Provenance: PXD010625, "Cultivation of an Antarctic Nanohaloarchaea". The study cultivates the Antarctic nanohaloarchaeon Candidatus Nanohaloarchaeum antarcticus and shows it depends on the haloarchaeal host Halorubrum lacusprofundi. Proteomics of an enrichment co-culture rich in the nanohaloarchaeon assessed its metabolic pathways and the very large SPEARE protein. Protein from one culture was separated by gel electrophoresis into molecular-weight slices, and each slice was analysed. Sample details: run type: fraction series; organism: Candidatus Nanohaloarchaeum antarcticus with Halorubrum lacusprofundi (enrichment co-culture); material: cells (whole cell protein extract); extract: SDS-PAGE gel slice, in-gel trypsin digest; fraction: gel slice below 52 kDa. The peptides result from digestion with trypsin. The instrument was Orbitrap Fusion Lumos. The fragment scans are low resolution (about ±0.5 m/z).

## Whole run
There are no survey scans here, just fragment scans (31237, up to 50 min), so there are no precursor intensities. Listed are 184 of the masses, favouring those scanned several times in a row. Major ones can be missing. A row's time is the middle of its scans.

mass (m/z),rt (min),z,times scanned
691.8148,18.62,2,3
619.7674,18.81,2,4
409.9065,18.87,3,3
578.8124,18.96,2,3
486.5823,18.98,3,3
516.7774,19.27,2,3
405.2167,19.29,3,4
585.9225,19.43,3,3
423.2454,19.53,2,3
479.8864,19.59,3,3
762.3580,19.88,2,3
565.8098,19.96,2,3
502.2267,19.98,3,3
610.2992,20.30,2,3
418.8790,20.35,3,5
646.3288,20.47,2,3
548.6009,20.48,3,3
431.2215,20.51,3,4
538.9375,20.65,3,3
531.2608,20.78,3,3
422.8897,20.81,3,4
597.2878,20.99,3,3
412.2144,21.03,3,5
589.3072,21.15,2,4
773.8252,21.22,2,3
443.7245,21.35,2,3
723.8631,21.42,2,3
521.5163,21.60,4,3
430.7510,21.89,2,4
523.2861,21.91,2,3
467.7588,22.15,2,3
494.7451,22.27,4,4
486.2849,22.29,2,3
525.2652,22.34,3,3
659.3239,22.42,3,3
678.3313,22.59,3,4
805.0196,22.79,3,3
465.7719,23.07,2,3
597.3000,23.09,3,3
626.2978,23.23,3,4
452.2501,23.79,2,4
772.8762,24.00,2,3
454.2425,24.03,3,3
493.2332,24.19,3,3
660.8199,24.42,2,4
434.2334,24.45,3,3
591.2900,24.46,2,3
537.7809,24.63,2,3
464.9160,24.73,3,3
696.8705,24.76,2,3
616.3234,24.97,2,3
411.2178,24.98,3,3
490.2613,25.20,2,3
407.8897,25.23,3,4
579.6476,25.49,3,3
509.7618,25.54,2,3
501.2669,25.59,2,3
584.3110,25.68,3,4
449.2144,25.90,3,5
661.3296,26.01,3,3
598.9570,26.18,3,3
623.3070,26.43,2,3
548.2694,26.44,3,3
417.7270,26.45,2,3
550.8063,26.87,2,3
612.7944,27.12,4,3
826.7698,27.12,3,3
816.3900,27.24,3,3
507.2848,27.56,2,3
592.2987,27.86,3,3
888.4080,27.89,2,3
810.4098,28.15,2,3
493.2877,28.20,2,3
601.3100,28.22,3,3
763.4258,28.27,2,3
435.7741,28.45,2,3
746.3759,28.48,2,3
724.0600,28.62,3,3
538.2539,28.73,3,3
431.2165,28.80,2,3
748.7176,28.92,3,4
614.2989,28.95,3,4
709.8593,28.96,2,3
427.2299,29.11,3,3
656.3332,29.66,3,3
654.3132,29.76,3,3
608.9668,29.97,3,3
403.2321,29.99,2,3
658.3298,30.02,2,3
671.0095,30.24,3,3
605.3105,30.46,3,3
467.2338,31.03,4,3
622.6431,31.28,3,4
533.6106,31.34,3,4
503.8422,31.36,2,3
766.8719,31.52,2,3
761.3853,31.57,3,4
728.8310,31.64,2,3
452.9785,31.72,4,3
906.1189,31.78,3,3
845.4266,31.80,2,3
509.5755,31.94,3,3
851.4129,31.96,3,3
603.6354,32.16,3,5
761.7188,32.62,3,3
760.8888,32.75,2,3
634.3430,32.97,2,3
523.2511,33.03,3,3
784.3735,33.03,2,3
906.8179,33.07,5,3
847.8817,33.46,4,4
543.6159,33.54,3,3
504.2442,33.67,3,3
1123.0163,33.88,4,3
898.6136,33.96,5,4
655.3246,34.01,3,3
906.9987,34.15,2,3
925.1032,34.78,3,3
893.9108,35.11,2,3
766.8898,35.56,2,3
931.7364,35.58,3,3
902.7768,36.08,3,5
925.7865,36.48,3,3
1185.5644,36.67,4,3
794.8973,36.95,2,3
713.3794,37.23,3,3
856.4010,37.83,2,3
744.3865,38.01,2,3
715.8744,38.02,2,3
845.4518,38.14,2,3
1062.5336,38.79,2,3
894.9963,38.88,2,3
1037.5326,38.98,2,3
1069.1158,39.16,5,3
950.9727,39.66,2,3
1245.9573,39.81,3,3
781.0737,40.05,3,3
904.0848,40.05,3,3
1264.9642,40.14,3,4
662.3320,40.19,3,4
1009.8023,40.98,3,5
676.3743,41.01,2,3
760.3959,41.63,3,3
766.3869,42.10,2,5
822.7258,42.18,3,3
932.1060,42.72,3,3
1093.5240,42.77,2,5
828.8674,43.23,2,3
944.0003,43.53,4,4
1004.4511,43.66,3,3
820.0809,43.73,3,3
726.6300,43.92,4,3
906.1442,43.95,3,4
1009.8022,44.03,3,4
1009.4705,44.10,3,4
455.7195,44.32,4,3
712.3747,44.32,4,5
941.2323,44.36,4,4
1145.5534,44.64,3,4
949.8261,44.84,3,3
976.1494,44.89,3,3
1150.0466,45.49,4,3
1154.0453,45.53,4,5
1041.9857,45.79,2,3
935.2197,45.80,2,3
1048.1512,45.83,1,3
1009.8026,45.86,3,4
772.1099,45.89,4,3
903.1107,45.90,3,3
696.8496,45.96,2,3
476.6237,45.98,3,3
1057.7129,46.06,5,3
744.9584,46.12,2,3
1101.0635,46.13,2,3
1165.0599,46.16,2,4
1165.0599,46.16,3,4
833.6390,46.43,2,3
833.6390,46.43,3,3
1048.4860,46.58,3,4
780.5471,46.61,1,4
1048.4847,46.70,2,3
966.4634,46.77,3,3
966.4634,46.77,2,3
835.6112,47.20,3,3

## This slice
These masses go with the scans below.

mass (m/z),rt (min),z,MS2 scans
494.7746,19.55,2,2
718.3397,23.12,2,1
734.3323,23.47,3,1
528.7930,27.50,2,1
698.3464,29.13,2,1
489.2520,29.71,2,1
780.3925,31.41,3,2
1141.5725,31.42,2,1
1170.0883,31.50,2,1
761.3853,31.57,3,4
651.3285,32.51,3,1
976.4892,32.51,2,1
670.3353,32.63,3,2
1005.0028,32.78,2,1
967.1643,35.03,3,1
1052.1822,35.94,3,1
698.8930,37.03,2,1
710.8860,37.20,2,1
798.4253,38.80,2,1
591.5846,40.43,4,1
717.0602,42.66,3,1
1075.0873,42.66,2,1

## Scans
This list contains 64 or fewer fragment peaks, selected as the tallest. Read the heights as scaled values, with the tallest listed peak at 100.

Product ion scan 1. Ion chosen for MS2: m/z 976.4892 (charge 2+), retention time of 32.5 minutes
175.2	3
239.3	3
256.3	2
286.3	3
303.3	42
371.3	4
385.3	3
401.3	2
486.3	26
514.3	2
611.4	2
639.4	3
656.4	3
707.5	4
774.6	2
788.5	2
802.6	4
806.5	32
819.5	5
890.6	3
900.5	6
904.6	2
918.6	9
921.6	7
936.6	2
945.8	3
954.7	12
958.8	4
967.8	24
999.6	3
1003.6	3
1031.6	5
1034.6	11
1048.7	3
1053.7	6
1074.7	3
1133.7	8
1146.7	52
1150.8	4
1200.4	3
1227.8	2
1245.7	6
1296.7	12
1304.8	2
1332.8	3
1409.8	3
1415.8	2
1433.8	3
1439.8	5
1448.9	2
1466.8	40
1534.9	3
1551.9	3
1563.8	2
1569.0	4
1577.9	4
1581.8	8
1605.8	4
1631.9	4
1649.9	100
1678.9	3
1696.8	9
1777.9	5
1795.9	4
Peptide candidates:
1. VRDDGLYVLDVSTTDQR (secure)
Peaks accounted for: 175.2 = y1 | 239.3 = b2-NH3 | 256.3 = b2 | 286.3 = y2-NH3 | 303.3 = y2 | 371.3 = b3 | 401.3 = y3-NH3 | 486.3 = b4 | 639.4 = b6-NH3 | 656.4 = b6 | 707.5 = y6 | 788.5 = y7-H2O | 802.6 = b7-NH3 | 806.5 = y7 | 819.5 = b7 | 890.6 = a8 | 900.5 = b8-H2O | 918.6 = b8 | 921.6 = y8 | 967.8 = precursor-H2O^2+ | 1003.6 = a9 | 1031.6 = b9 | 1034.6 = y9 | 1133.7 = y10 | 1146.7 = b10 | 1227.8 = b11-H2O | 1245.7 = b11 | 1296.7 = y11 | 1332.8 = b12 | 1409.8 = y12 | 1415.8 = b13-H2O | 1433.8 = b13 | 1448.9 = y13-H2O | 1466.8 = y13 | 1534.9 = b14 | 1563.8 = y14-H2O | 1581.8 = y14 | 1631.9 = b15-H2O | 1649.9 = b15 | 1678.9 = y15-H2O | 1696.8 = y15 | 1777.9 = b16

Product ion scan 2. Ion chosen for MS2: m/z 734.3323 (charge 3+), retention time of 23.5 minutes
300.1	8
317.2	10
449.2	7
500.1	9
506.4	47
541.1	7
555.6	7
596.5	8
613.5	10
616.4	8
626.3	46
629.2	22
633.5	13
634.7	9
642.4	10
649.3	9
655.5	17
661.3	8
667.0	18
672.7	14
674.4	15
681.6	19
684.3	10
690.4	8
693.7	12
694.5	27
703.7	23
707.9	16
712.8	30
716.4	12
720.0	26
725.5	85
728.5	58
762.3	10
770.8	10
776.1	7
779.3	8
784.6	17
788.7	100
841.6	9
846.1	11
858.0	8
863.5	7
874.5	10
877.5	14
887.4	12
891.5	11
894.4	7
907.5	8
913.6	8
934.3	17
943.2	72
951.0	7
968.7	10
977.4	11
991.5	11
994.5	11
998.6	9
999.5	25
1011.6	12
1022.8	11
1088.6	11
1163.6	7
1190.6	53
Peptide candidates:
1. C[+57.0215]RPPDNRDPTTEELANC[+57.0215]R (secure)
Peaks accounted for: 300.1 = b2-NH3 | 449.2 = y3 | 506.4 = b8^2+ | 626.3 = b5 | 629.2 = y16^3+ | 633.5 = y5 | 728.5 = precursor-H2O^3+ | 762.3 = y6 | 776.1 = b13-H2O^2+ | 779.3 = y13-H2O^2+ | 788.7 = y13^2+ | 841.6 = b14^2+ | 846.1 = y14^2+ | 874.5 = y7-NH3 | 891.5 = y7 | 894.4 = y15^2+ | 934.3 = b16^2+ or y16-H2O^2+ | 943.2 = y16^2+ | 994.5 = b8-NH3 | 1011.6 = b8 | 1190.6 = y10

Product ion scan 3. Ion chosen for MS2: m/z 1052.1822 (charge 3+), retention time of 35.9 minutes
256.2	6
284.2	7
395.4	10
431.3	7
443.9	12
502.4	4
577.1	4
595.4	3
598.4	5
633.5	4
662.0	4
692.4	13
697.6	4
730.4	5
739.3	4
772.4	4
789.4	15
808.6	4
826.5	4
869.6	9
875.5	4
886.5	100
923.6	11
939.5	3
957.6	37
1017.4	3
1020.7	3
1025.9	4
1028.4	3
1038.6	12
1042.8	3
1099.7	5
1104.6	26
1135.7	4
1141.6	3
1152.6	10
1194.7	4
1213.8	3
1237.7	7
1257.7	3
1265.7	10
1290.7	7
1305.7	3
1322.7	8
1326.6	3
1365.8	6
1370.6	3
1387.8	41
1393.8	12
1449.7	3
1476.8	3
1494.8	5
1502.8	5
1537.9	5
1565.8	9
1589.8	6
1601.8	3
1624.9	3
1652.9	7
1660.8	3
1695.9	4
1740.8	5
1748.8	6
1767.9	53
Peptide candidates:
1. AQLERPLDDNLGATASDPWFAPPPGYEAR (secure)
Peaks accounted for: 395.4 = y7^2+ | 443.9 = y8^2+ | 577.1 = b10^2+ | 595.4 = y5 | 598.4 = b5 | 633.5 = b11^2+ | 662.0 = b12^2+ | 692.4 = y6 | 697.6 = b13^2+ | 772.4 = y7-NH3 | 789.4 = y7 | 808.6 = b7 | 869.6 = y8-NH3 | 875.5 = b17-H2O^2+ | 886.5 = y8 | 923.6 = b8 | 939.5 = y9-H2O | 957.6 = y9 | 1025.9 = b19^2+ | 1038.6 = b9 | 1099.7 = b20^2+ | 1104.6 = y10 | 1152.6 = b10 | 1237.7 = a11 | 1265.7 = b11 | 1290.7 = y11 | 1305.7 = b12-NH3 | 1322.7 = b12 | 1365.8 = a13 | 1387.8 = y12 | 1393.8 = b13 | 1476.8 = b14-H2O | 1494.8 = b14 | 1502.8 = y13 | 1565.8 = b15 | 1589.8 = y14 | 1652.9 = b16 | 1660.8 = y15 | 1767.9 = b17

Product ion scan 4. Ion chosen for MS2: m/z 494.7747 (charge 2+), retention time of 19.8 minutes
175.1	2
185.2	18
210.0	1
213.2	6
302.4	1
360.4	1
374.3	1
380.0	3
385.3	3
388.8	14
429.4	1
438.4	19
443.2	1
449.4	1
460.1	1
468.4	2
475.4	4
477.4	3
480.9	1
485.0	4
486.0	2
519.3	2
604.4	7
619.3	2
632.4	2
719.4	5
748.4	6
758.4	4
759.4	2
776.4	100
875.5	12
Peptide candidates:
1. LVGDETAKR (secure)
Peaks accounted for: 175.1 = y1 | 185.2 = a2 | 213.2 = b2 | 374.3 = y3 | 385.3 = b4 | 388.8 = y7^2+ | 438.4 = y8^2+ | 475.4 = y4 | 604.4 = y5 | 719.4 = y6 | 758.4 = y7-H2O | 776.4 = y7 | 875.5 = y8

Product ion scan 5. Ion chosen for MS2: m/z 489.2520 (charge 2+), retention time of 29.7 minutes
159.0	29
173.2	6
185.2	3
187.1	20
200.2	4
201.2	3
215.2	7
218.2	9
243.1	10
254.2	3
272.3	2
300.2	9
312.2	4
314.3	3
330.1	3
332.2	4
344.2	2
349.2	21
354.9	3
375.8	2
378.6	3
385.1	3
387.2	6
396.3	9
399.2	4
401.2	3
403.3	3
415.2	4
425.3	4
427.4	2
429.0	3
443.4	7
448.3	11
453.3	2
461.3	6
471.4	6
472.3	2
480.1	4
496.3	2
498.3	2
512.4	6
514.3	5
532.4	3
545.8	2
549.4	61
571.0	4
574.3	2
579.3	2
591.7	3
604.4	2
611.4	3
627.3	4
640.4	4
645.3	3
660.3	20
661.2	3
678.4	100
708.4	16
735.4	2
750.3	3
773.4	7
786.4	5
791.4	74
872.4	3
Peptide candidates:
1. DALETVMAK (secure)
Peaks accounted for: 159.0 = a2 | 187.1 = b2 | 200.2 = y2-H2O | 218.2 = y2 | 300.2 = b3 | 332.2 = y3-NH3 | 349.2 = y3 | 396.3 = y7^2+ | 448.3 = y4 | 549.4 = y5 | 611.4 = b6-H2O | 660.3 = y6-H2O | 661.2 = y6-H2O M+1 | 678.4 = y6 | 773.4 = y7-H2O | 791.4 = y7

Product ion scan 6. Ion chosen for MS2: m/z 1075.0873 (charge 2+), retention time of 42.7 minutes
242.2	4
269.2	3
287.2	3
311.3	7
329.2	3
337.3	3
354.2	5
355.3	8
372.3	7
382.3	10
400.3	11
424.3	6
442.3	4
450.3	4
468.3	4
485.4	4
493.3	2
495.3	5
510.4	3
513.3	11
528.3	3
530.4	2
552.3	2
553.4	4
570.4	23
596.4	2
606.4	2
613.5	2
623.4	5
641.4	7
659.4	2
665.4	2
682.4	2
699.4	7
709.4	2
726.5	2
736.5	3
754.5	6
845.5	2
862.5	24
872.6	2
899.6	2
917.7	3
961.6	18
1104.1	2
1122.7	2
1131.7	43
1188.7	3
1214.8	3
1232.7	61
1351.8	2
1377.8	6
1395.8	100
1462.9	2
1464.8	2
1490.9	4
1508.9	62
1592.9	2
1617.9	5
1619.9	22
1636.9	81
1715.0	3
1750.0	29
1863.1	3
Peptide candidates:
1. AGASLIQLYTGLVYEGPGLAR (secure)
Peaks accounted for: 269.2 = b4-H2O | 287.2 = b4 | 372.3 = a5 | 382.3 = b5-H2O | 400.3 = b5 | 485.4 = a6 | 513.3 = y5 or b6 | 552.3 = y6-H2O | 553.4 = y6-NH3 | 570.4 = y6 | 613.5 = a7 | 623.4 = b7-H2O | 641.4 = b7 | 682.4 = y7-NH3 | 699.4 = y7 | 726.5 = a8 | 736.5 = b8-H2O | 754.5 = b8 | 845.5 = y8-NH3 | 862.5 = y8 | 899.6 = b9-H2O | 917.7 = b9 | 961.6 = y9 | 1131.7 = y11 | 1188.7 = b12 | 1214.8 = y12-H2O | 1232.7 = y12 | 1377.8 = y13-H2O | 1395.8 = y13 | 1490.9 = y14-H2O | 1508.9 = y14 | 1619.9 = b16-NH3 or y15-NH3 | 1636.9 = y15 | 1750.0 = y16 | 1863.1 = y17

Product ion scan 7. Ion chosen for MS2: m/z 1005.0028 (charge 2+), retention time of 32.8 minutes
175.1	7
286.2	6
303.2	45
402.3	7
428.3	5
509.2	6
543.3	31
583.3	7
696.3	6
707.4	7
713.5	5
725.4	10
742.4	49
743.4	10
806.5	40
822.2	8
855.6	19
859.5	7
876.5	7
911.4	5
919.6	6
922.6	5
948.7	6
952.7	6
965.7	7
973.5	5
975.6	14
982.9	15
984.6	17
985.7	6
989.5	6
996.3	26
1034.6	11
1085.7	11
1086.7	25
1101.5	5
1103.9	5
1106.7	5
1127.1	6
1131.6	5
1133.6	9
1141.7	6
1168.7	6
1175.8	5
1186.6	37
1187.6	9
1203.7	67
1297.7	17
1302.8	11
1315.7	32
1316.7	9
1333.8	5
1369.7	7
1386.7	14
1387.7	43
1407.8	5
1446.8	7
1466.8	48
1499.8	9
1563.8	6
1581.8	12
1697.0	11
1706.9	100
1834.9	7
Peptide candidates:
1. [+57.0215]-VRDDGLYVLDVSTTDQR (uncertain)
2. VRD[+57.0215]DGLYVLDVSTTDQR (outside chance)
Peaks accounted for (first sequence): 175.1 = y1 | 286.2 = y2-NH3 | 303.2 = y2 | 428.3 = b3 | 543.3 = b4 | 583.3 = b5-NH3 | 696.3 = b6-NH3 | 707.4 = y6 | 713.5 = b6 | 806.5 = y7 | 859.5 = b7-NH3 | 876.5 = b7 | 975.6 = b8 | 996.3 = precursor-H2O^2+ | 1034.6 = y9 | 1133.6 = y10 | 1175.8 = a10 | 1186.6 = b10-NH3 | 1187.6 = b10-NH3 M+1 | 1203.7 = b10 | 1302.8 = b11 | 1466.8 = y13 | 1581.8 = y14 | 1697.0 = y15 | 1706.9 = b15

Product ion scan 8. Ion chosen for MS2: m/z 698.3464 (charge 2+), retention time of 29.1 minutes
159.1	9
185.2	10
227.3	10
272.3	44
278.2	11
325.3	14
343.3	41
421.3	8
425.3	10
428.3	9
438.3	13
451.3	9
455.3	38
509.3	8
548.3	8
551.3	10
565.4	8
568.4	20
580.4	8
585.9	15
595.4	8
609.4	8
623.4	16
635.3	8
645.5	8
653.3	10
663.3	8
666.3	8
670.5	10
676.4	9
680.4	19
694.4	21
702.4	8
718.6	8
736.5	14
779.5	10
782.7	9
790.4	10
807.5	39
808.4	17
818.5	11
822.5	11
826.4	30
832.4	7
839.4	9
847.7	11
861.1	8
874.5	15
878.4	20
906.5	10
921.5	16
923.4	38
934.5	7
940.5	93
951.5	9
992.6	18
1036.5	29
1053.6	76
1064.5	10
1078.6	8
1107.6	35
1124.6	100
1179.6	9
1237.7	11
Peptide candidates:
1. SAIALNEELHANN (secure)
Peaks accounted for: 159.1 = b2 | 272.3 = b3 | 325.3 = b4-H2O | 343.3 = b4 | 428.3 = a5 | 438.3 = y4-NH3 or b5-H2O | 455.3 = y4 | 551.3 = y5-NH3 | 568.4 = y5 | 680.4 = y6-NH3 | 826.4 = y7 | 923.4 = y8-NH3 or b9-H2O | 940.5 = y8 | 1036.5 = y9-NH3 | 1053.6 = y9 | 1078.6 = b10 | 1107.6 = y10-NH3 | 1124.6 = y10 | 1237.7 = y11

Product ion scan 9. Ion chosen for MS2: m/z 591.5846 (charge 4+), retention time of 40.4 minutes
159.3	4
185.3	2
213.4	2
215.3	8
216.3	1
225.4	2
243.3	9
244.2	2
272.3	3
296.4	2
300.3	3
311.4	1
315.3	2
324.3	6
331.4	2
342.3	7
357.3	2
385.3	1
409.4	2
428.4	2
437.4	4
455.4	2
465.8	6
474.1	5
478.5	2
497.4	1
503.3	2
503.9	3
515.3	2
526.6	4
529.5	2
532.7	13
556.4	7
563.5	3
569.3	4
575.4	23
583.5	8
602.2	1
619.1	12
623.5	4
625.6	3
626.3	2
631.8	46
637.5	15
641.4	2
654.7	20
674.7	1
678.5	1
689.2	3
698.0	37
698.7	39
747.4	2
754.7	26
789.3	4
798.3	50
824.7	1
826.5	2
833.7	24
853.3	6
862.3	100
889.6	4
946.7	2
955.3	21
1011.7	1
Peptide candidates:
1. ELVLWGASLSAAHVLTLAAERR (secure)
Peaks accounted for: 159.3 = imm(W) | 215.3 = a2 | 243.3 = b2 | 324.3 = b3-H2O | 342.3 = b3 | 437.4 = b4-H2O | 455.4 = b4 | 532.7 = y15^3+ | 575.4 = y17^3+ | 583.5 = y10^2+ | 619.1 = y11^2+ | 623.5 = b5-H2O | 637.5 = y18^3+ | 654.7 = y12^2+ | 698.0 = y13^2+ | 754.7 = y14^2+ | 798.3 = y15^2+ | 833.7 = y16^2+ | 862.3 = y17^2+ | 955.3 = y18^2+

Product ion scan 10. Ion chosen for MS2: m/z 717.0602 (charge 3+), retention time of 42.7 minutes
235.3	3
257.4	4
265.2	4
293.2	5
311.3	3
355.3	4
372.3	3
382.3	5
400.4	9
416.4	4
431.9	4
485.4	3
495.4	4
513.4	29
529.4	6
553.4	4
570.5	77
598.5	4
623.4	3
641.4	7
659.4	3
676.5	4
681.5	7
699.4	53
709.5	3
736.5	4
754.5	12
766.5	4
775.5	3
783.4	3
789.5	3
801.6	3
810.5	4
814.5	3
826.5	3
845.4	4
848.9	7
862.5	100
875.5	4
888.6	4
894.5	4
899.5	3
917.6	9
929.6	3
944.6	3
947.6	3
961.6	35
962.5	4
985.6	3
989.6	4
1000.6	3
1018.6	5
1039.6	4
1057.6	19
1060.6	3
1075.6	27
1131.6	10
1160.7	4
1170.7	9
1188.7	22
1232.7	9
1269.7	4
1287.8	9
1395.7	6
Same neutral mass as scan 6, at another charge and at about the same time. Recurring here: scan 6's b12, y6, y7, y8, y9, y11, y12 and y13.
Peptide candidates:
1. AGASLIQLYTGLVYEGPGLAR (secure)
Peaks accounted for: 372.3 = a5 | 382.3 = b5-H2O | 400.4 = b5 | 416.4 = y4 | 513.4 = y5 or b6 | 553.4 = y6-NH3 | 570.5 = y6 | 623.4 = b7-H2O | 641.4 = b7 | 681.5 = y7-H2O | 699.4 = y7 | 736.5 = b8-H2O | 754.5 = b8 | 845.4 = y8-NH3 | 862.5 = y8 | 875.5 = y16^2+ | 899.5 = b9-H2O | 917.6 = b9 | 961.6 = y9 | 962.5 = y9 M+1 | 1000.6 = b10-H2O | 1018.6 = b10 | 1039.6 = y20^2+ | 1057.6 = b11-H2O or y10-NH3 | 1075.6 = b11 | 1131.6 = y11 | 1170.7 = b12-H2O | 1188.7 = b12 | 1232.7 = y12 | 1269.7 = b13-H2O | 1287.8 = b13 | 1395.7 = y13

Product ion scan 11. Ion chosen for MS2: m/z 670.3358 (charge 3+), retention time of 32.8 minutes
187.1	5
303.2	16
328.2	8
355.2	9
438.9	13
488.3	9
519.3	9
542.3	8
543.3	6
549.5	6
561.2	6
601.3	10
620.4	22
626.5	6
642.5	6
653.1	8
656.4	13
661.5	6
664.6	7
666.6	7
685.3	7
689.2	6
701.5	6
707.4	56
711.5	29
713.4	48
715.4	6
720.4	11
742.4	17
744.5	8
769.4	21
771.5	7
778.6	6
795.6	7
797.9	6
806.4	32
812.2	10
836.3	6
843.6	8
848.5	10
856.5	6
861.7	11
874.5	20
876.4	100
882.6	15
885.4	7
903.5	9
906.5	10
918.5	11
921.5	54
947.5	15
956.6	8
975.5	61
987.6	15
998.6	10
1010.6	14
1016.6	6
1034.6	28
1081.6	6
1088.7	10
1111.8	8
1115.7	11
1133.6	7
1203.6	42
Peptide candidates:
1. [+57.0215]-VRDDGLYVLDVSTTDQR (outside chance)
2. VRDD[+57.0215]GLYVLDVSTTDQR (outside chance)
3. VRD[+57.0215]DGLYVLDVSTTDQR (outside chance)
Peaks accounted for (first sequence): 303.2 = y2 | 438.9 = b7^2+ | 488.3 = b8^2+ | 519.3 = y4 | 543.3 = b4 | 620.4 = y5 | 707.4 = y6 | 713.4 = b6 | 806.4 = y7 | 848.5 = a7 | 876.4 = b7 | 903.5 = y8-H2O | 921.5 = y8 | 975.5 = b8 | 1016.6 = y9-H2O | 1034.6 = y9 | 1088.7 = b9 | 1133.6 = y10 | 1203.6 = b10

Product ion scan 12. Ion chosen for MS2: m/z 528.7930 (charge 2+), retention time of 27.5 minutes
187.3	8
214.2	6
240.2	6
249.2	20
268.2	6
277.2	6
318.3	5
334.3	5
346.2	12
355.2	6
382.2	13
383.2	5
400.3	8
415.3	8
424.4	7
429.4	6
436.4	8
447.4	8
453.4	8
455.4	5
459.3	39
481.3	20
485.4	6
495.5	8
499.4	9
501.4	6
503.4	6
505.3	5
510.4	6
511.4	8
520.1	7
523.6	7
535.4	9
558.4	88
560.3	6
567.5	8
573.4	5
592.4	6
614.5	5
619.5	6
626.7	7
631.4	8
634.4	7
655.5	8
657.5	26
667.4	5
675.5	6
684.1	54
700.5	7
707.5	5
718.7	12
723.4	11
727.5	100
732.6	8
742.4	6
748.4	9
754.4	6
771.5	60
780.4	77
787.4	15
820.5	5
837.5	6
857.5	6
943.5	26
Peptide candidates:
1. EGVNVVINGR (secure)
Peaks accounted for: 214.2 = y2-H2O | 268.2 = b3-H2O | 346.2 = y3 | 382.2 = b4-H2O | 400.3 = b4 | 459.3 = y4 | 481.3 = b5-H2O | 499.4 = b5 | 558.4 = y5 | 657.5 = y6 | 754.4 = y7-NH3 | 771.5 = y7

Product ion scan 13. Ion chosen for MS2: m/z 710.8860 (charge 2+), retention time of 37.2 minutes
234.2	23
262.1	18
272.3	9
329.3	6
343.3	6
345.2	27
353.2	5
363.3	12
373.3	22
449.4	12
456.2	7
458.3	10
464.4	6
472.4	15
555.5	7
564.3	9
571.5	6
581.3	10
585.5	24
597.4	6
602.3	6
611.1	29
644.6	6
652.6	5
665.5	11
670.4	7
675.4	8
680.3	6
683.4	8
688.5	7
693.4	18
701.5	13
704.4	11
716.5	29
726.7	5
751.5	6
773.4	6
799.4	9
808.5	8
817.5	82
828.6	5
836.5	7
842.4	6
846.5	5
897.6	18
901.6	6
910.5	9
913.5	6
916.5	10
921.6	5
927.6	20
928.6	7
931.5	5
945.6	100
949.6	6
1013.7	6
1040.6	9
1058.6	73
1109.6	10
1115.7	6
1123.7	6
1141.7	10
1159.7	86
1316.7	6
Peptide candidates:
1. NFTLQTMLVTPR (secure)
Peaks accounted for: 234.2 = a2 | 262.1 = b2 | 272.3 = y2 | 345.2 = b3-H2O | 363.3 = b3 | 373.3 = y3 | 458.3 = b4-H2O | 472.4 = y4 | 585.5 = y5 | 688.5 = b6-NH3 | 716.5 = y6 | 808.5 = a7 | 817.5 = y7 | 836.5 = b7 | 921.6 = a8 | 927.6 = y8-H2O | 931.5 = b8-H2O | 945.6 = y8 | 949.6 = b8 | 1040.6 = y9-H2O | 1058.6 = y9 | 1141.7 = y10-H2O | 1159.7 = y10

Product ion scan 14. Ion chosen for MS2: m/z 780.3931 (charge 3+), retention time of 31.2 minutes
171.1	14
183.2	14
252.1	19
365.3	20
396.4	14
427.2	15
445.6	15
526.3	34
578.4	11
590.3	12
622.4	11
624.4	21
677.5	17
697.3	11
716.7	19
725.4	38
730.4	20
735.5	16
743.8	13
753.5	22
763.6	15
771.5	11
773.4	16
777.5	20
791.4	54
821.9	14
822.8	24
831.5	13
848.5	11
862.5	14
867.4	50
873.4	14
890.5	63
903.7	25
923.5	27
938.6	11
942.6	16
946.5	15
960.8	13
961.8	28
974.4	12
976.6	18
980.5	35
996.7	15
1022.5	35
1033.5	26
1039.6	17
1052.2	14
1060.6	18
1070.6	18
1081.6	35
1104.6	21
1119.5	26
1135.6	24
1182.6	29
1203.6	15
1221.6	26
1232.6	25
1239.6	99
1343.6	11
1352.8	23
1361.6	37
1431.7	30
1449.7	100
Peptide candidates:
1. GGHIPGASNVPIGTTLNED[+57.0215]GTFK (favoured)
2. GGHIPGASNVPIGTTLNE[+57.0215]DGTFK (outside chance)
Peaks accounted for (first sequence): 183.2 = b4^2+ | 252.1 = b3 | 365.3 = b4 | 396.4 = b9^2+ | 590.3 = b7 | 624.4 = y5 | 725.4 = y13^2+ | 735.5 = y6-H2O | 753.5 = y6 | 773.4 = b9-H2O | 791.4 = b9 | 862.5 = a10 | 867.4 = y7 | 873.4 = b10-NH3 | 890.5 = b10 | 980.5 = y8 | 1081.6 = y9 | 1182.6 = y10 | 1221.6 = y11-H2O | 1239.6 = y11 | 1352.8 = y12 | 1431.7 = y13-H2O | 1449.7 = y13

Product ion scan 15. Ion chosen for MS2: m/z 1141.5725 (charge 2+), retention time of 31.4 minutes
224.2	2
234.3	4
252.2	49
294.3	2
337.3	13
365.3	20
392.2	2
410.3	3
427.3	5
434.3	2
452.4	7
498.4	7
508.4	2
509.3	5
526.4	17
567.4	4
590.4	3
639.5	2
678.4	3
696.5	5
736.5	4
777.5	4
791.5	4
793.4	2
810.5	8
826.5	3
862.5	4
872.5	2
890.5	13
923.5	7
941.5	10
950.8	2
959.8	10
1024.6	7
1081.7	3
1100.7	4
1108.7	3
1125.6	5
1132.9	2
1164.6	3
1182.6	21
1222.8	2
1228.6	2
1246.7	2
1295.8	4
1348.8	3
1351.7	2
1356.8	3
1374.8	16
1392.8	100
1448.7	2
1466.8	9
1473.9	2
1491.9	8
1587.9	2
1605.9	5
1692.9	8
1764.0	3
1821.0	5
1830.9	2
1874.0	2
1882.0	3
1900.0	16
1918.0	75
Peptide candidates:
1. GGHIPGASNVPIGTTLNEDGTFK (secure)
Peaks accounted for: 224.2 = a3 | 234.3 = b3-H2O | 252.2 = b3 | 294.3 = y2 | 337.3 = a4 | 365.3 = b4 | 452.4 = y4 | 567.4 = y5 | 590.4 = b7 | 639.5 = y12-H2O^2+ | 678.4 = y6-H2O | 696.5 = y6 | 791.5 = b9 | 793.4 = y7-NH3 | 810.5 = y7 | 862.5 = a10 | 872.5 = b10-H2O | 890.5 = b10 | 923.5 = y8 | 959.8 = y19^2+ | 1024.6 = y9 | 1100.7 = b12 | 1108.7 = y10-NH3 | 1125.6 = y10 | 1132.9 = precursor-H2O^2+ | 1164.6 = y11-H2O | 1182.6 = y11 | 1295.8 = y12 | 1374.8 = y13-H2O | 1392.8 = y13 | 1473.9 = y14-H2O | 1491.9 = y14 | 1587.9 = y15-H2O | 1605.9 = y15 | 1692.9 = y16 | 1764.0 = y17 | 1821.0 = y18 | 1830.9 = b19 | 1900.0 = y19-H2O | 1918.0 = y19

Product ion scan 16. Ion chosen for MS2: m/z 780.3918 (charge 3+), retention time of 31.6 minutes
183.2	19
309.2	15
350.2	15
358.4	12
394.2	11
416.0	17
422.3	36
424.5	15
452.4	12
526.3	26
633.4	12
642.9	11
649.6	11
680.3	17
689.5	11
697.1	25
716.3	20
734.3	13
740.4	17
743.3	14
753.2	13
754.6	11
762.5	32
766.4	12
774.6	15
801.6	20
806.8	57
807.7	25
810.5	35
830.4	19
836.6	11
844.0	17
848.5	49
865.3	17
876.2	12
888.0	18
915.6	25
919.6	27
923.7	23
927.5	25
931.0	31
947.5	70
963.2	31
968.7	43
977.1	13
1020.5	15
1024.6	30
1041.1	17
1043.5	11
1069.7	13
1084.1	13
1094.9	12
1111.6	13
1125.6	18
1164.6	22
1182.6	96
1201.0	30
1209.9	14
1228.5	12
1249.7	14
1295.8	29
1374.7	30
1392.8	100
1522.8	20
Peptide candidates:
1. [+57.0215]-GGHIPGASNVPIGTTLNEDGTFK (uncertain)
2. GGH[+57.0215]IPGASNVPIGTTLNEDGTFK (outside chance)
Peaks accounted for (first sequence): 309.2 = b3 | 422.3 = b4 | 452.4 = y4 | 697.1 = y13^2+ | 734.3 = b8 | 774.6 = precursor-H2O^3+ | 810.5 = y7 | 830.4 = b9-H2O | 848.5 = b9 | 947.5 = b10 | 1024.6 = y9 | 1125.6 = y10 | 1164.6 = y11-H2O | 1182.6 = y11 | 1295.8 = y12 | 1374.7 = y13-H2O | 1392.8 = y13

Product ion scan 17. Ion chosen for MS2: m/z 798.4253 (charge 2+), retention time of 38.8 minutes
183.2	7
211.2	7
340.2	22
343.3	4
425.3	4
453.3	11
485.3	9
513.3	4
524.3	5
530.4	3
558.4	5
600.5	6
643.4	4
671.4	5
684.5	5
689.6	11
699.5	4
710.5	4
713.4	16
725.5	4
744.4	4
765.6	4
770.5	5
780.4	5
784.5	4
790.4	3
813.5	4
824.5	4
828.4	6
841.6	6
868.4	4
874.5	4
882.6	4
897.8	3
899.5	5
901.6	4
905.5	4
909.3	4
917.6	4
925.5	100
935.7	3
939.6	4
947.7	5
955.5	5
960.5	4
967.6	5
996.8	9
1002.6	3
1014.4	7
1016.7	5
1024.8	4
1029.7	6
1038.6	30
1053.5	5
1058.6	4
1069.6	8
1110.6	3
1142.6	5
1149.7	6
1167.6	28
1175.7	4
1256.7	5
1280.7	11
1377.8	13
Peptide candidates:
1. AFPLELPDIDAAPAR (secure)
Peaks accounted for: 343.3 = y3 | 485.3 = y5 | 530.4 = a5 | 558.4 = b5 | 600.5 = y6 | 643.4 = a6 | 671.4 = b6 | 689.6 = y13^2+ | 713.4 = y7 | 828.4 = y8 | 925.5 = y9 | 996.8 = b9 | 1038.6 = y10 | 1149.7 = y11-H2O | 1167.6 = y11 | 1280.7 = y12 | 1377.8 = y13

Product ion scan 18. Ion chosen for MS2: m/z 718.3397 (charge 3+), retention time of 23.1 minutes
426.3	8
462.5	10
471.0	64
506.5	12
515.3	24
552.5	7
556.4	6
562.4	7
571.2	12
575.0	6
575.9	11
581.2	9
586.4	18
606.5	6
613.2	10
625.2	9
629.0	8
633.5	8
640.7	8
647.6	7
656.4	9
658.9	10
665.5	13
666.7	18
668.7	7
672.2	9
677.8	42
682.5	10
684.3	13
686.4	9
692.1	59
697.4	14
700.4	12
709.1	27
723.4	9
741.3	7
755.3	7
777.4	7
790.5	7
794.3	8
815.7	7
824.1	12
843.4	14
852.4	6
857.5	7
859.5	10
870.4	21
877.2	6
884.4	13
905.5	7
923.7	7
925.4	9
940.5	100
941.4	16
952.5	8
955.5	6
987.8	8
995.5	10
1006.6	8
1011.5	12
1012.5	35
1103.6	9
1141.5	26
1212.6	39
Peptide candidates:
1. KEPEEGAEAAEAPQEAPAEAK selected as M+1 (secure)
Peaks accounted for: 471.0 = y9^2+ or b9^2+ | 506.5 = y10^2+ | 515.3 = y5 | 571.2 = b11^2+ or y11^2+ | 586.4 = y6 | 606.5 = y12^2+ | 613.2 = b5 | 697.4 = y7-H2O or y14-H2O^2+ | 723.4 = b7-H2O | 741.3 = b7 | 843.4 = y8 | 852.4 = b8-H2O | 870.4 = b8 | 940.5 = y9 | 1011.5 = y10 | 1012.5 = b10 or y20^2+ | 1141.5 = b11 | 1212.6 = b12

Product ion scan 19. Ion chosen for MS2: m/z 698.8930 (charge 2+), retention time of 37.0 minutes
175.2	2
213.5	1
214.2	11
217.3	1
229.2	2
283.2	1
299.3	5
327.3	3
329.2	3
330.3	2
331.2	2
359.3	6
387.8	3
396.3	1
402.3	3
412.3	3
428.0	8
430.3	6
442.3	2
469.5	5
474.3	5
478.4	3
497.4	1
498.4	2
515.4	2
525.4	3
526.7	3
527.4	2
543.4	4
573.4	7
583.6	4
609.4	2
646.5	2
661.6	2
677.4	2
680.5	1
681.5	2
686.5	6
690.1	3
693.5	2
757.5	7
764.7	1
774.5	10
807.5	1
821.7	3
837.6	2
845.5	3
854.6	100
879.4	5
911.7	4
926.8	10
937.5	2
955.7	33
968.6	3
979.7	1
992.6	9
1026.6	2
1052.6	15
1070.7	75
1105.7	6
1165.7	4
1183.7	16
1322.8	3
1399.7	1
Peptide candidates:
1. GGVIDTPALVDALR (secure)
Peaks accounted for: 175.2 = y1 | 214.2 = b3 | 299.3 = a4 | 327.3 = b4 | 359.3 = y3 | 428.0 = y8^2+ | 442.3 = b5 | 474.3 = y4 | 478.4 = y9^2+ | 515.4 = a6 | 525.4 = b6-H2O | 543.4 = b6 | 573.4 = y5 | 686.5 = y6 | 690.1 = precursor-H2O^2+ | 757.5 = y7 | 837.6 = y8-NH3 | 854.6 = y8 | 955.7 = y9 | 1052.6 = y10-H2O | 1070.7 = y10 | 1165.7 = y11-H2O | 1183.7 = y11 | 1322.8 = y13-NH3

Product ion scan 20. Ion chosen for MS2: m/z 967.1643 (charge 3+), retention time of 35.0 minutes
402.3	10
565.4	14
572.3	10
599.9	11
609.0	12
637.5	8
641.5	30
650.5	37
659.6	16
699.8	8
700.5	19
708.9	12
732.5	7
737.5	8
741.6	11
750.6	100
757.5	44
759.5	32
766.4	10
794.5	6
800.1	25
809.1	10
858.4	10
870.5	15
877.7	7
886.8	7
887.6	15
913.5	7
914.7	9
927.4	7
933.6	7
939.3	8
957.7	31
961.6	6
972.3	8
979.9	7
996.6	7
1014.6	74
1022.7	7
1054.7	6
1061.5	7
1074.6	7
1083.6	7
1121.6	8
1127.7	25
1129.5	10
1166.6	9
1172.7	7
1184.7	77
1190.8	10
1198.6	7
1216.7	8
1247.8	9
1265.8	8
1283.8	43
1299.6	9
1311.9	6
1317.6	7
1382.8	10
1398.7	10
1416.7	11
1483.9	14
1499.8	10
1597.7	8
Peptide candidates:
1. HFQSHEFTDSTVTVVGLGSIGQAVVQR (secure)
Peaks accounted for: 402.3 = y3 | 565.4 = b9^2+ | 572.3 = y5 | 609.0 = b10^2+ | 637.5 = b5 | 650.5 = b11-H2O^2+ | 659.6 = b11^2+ | 700.5 = y6 | 708.9 = b12^2+ | 750.6 = b13-H2O^2+ | 757.5 = y7 | 759.5 = b13^2+ | 766.4 = b6 | 809.1 = b14^2+ | 858.4 = b15^2+ | 870.5 = y8 | 913.5 = b7 | 957.7 = y9 | 972.3 = b18^2+ | 1014.6 = y10 | 1127.7 = y11 | 1129.5 = b9 | 1184.7 = y12 | 1198.6 = b10-H2O | 1216.7 = b10 | 1265.8 = y13-H2O | 1283.8 = y13 | 1299.6 = b11-H2O or b25^2+ | 1317.6 = b11 | 1382.8 = y14 | 1398.7 = b12-H2O | 1416.7 = b12 | 1483.9 = y15 | 1499.8 = b13-H2O

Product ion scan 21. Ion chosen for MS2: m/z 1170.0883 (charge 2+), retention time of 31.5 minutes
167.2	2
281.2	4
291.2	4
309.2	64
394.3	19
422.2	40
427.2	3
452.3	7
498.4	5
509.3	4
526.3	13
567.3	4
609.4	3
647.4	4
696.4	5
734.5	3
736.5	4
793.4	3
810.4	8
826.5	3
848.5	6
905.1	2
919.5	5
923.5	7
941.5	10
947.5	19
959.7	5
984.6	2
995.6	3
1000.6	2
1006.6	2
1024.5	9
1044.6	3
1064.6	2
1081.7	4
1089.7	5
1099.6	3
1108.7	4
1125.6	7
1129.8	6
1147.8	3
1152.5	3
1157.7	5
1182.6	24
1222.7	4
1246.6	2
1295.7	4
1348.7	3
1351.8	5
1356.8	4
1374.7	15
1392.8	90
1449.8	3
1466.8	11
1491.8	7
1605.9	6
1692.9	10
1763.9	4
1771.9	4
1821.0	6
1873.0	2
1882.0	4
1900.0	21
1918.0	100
Against scan 15, this peptide measures about 57.03 Da heavier. Recurring here: that scan's y13, y14, y15, y16, y17, y18, y19 and y19^2+. Shifted by that mass: scan 15's b3 to 309.2, b4 to 422.2, b7 to 647.4, b9 to 848.5, b10 to 947.5.
Peptide candidates:
1. [+57.0215]-GGHIPGASNVPIGTTLNEDGTFK (favoured)
2. GGH[+57.0215]IPGASNVPIGTTLNEDGTFK (outside chance)
Peaks accounted for (first sequence): 281.2 = a3 | 291.2 = b3-H2O | 309.2 = b3 | 394.3 = a4 | 422.2 = b4 | 452.3 = y4 | 567.3 = y5 | 647.4 = b7 | 696.4 = y6 | 734.5 = b8 | 793.4 = y7-NH3 | 810.4 = y7 | 848.5 = b9 | 919.5 = a10 | 923.5 = y8 | 947.5 = b10 | 959.7 = y19^2+ | 1006.6 = y9-H2O | 1024.5 = y9 | 1044.6 = b11 | 1108.7 = y10-NH3 | 1125.6 = y10 | 1157.7 = b12 | 1182.6 = y11 | 1295.7 = y12 | 1374.7 = y13-H2O | 1392.8 = y13 | 1491.8 = y14 | 1605.9 = y15 | 1692.9 = y16 | 1763.9 = y17 | 1821.0 = y18 | 1900.0 = y19-H2O | 1918.0 = y19

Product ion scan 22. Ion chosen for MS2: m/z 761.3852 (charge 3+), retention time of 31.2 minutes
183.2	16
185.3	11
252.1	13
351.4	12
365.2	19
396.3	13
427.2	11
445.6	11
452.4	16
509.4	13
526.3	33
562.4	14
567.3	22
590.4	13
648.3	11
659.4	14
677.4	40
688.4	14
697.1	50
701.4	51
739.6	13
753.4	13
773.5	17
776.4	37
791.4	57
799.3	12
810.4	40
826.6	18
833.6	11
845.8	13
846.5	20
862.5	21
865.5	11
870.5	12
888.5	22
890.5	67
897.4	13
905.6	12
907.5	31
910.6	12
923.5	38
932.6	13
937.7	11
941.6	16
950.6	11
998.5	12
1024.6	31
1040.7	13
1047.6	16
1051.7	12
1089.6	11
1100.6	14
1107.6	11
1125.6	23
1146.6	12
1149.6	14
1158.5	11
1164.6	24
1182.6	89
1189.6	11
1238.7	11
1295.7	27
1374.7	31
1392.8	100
The same neutral mass as scan 15, in a different charge state and at about the same time. Shared peaks include that scan's y5, y7, y8, y9, y10, y11, y12 and y13.
Peptide candidates:
1. GGHIPGASNVPIGTTLNEDGTFK (secure)
Peaks accounted for: 183.2 = b4^2+ | 252.1 = b3 | 365.2 = b4 | 396.3 = b9^2+ | 452.4 = y4 | 567.3 = y5 | 590.4 = b7 | 648.3 = y12^2+ | 659.4 = b8-H2O | 677.4 = b8 | 697.1 = y13^2+ | 773.5 = b9-H2O | 791.4 = b9 | 810.4 = y7 | 862.5 = a10 | 890.5 = b10 | 905.6 = y8-H2O | 923.5 = y8 | 950.6 = y19-H2O^2+ | 1024.6 = y9 | 1100.6 = b12 | 1107.6 = y10-H2O | 1125.6 = y10 | 1164.6 = y11-H2O | 1182.6 = y11 | 1295.7 = y12 | 1392.8 = y13

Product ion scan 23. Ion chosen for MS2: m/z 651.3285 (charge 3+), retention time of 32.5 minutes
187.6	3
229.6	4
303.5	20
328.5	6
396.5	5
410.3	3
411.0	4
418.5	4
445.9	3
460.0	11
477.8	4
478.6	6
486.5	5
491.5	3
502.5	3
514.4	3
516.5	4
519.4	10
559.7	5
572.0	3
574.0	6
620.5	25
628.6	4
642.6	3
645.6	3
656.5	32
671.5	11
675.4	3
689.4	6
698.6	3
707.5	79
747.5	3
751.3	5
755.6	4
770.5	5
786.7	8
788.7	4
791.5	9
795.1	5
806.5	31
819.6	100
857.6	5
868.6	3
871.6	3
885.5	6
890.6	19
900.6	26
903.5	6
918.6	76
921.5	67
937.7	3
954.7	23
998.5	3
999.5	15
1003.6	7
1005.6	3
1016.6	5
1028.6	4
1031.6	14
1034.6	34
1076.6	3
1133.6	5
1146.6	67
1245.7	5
The same neutral mass as scan 1, at another charge and at about the same time. Shared peaks include that scan's b9, b10, b11, y2, y6, y7, y8 and y9.
Peptide candidates:
1. VRDDGLYVLDVSTTDQR (secure)
Peaks accounted for: 303.5 = y2 | 410.3 = b7^2+ | 460.0 = b8^2+ | 486.5 = b4 | 516.5 = b9^2+ | 519.4 = y4 | 574.0 = b10^2+ | 620.5 = y5 | 656.5 = b6 | 689.4 = y6-H2O | 707.5 = y6 | 791.5 = y14^2+ or a7 | 806.5 = y7 | 819.6 = b7 | 890.6 = a8 | 900.6 = b8-H2O | 918.6 = b8 | 921.5 = y8 | 1031.6 = b9 | 1034.6 = y9 | 1146.6 = b10 | 1245.7 = b11

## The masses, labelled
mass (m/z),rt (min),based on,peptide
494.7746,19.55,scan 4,LVGDETAKR
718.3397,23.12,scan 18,KEPEEGAEAAEAPQEAPAEAK selected as M+1
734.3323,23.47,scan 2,C[+57.0215]RPPDNRDPTTEELANC[+57.0215]R
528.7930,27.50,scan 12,EGVNVVINGR
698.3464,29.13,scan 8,SAIALNEELHANN
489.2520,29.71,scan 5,DALETVMAK
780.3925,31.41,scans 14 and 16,GGHIPGASNVPIGTTLNED[+57.0215]GTFK (uncertain)
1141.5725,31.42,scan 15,GGHIPGASNVPIGTTLNEDGTFK
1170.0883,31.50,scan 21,[+57.0215]-GGHIPGASNVPIGTTLNEDGTFK (uncertain)
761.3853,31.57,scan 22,GGHIPGASNVPIGTTLNEDGTFK
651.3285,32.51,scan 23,VRDDGLYVLDVSTTDQR
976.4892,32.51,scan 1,VRDDGLYVLDVSTTDQR
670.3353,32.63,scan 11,[+57.0215]-VRDDGLYVLDVSTTDQR (only a guess)
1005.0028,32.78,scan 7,[+57.0215]-VRDDGLYVLDVSTTDQR (only a guess)
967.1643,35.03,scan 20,HFQSHEFTDSTVTVVGLGSIGQAVVQR
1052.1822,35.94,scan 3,AQLERPLDDNLGATASDPWFAPPPGYEAR
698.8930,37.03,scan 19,GGVIDTPALVDALR
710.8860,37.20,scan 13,NFTLQTMLVTPR
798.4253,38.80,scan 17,AFPLELPDIDAAPAR
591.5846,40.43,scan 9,ELVLWGASLSAAHVLTLAAERR
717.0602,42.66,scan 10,AGASLIQLYTGLVYEGPGLAR
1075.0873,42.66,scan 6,AGASLIQLYTGLVYEGPGLAR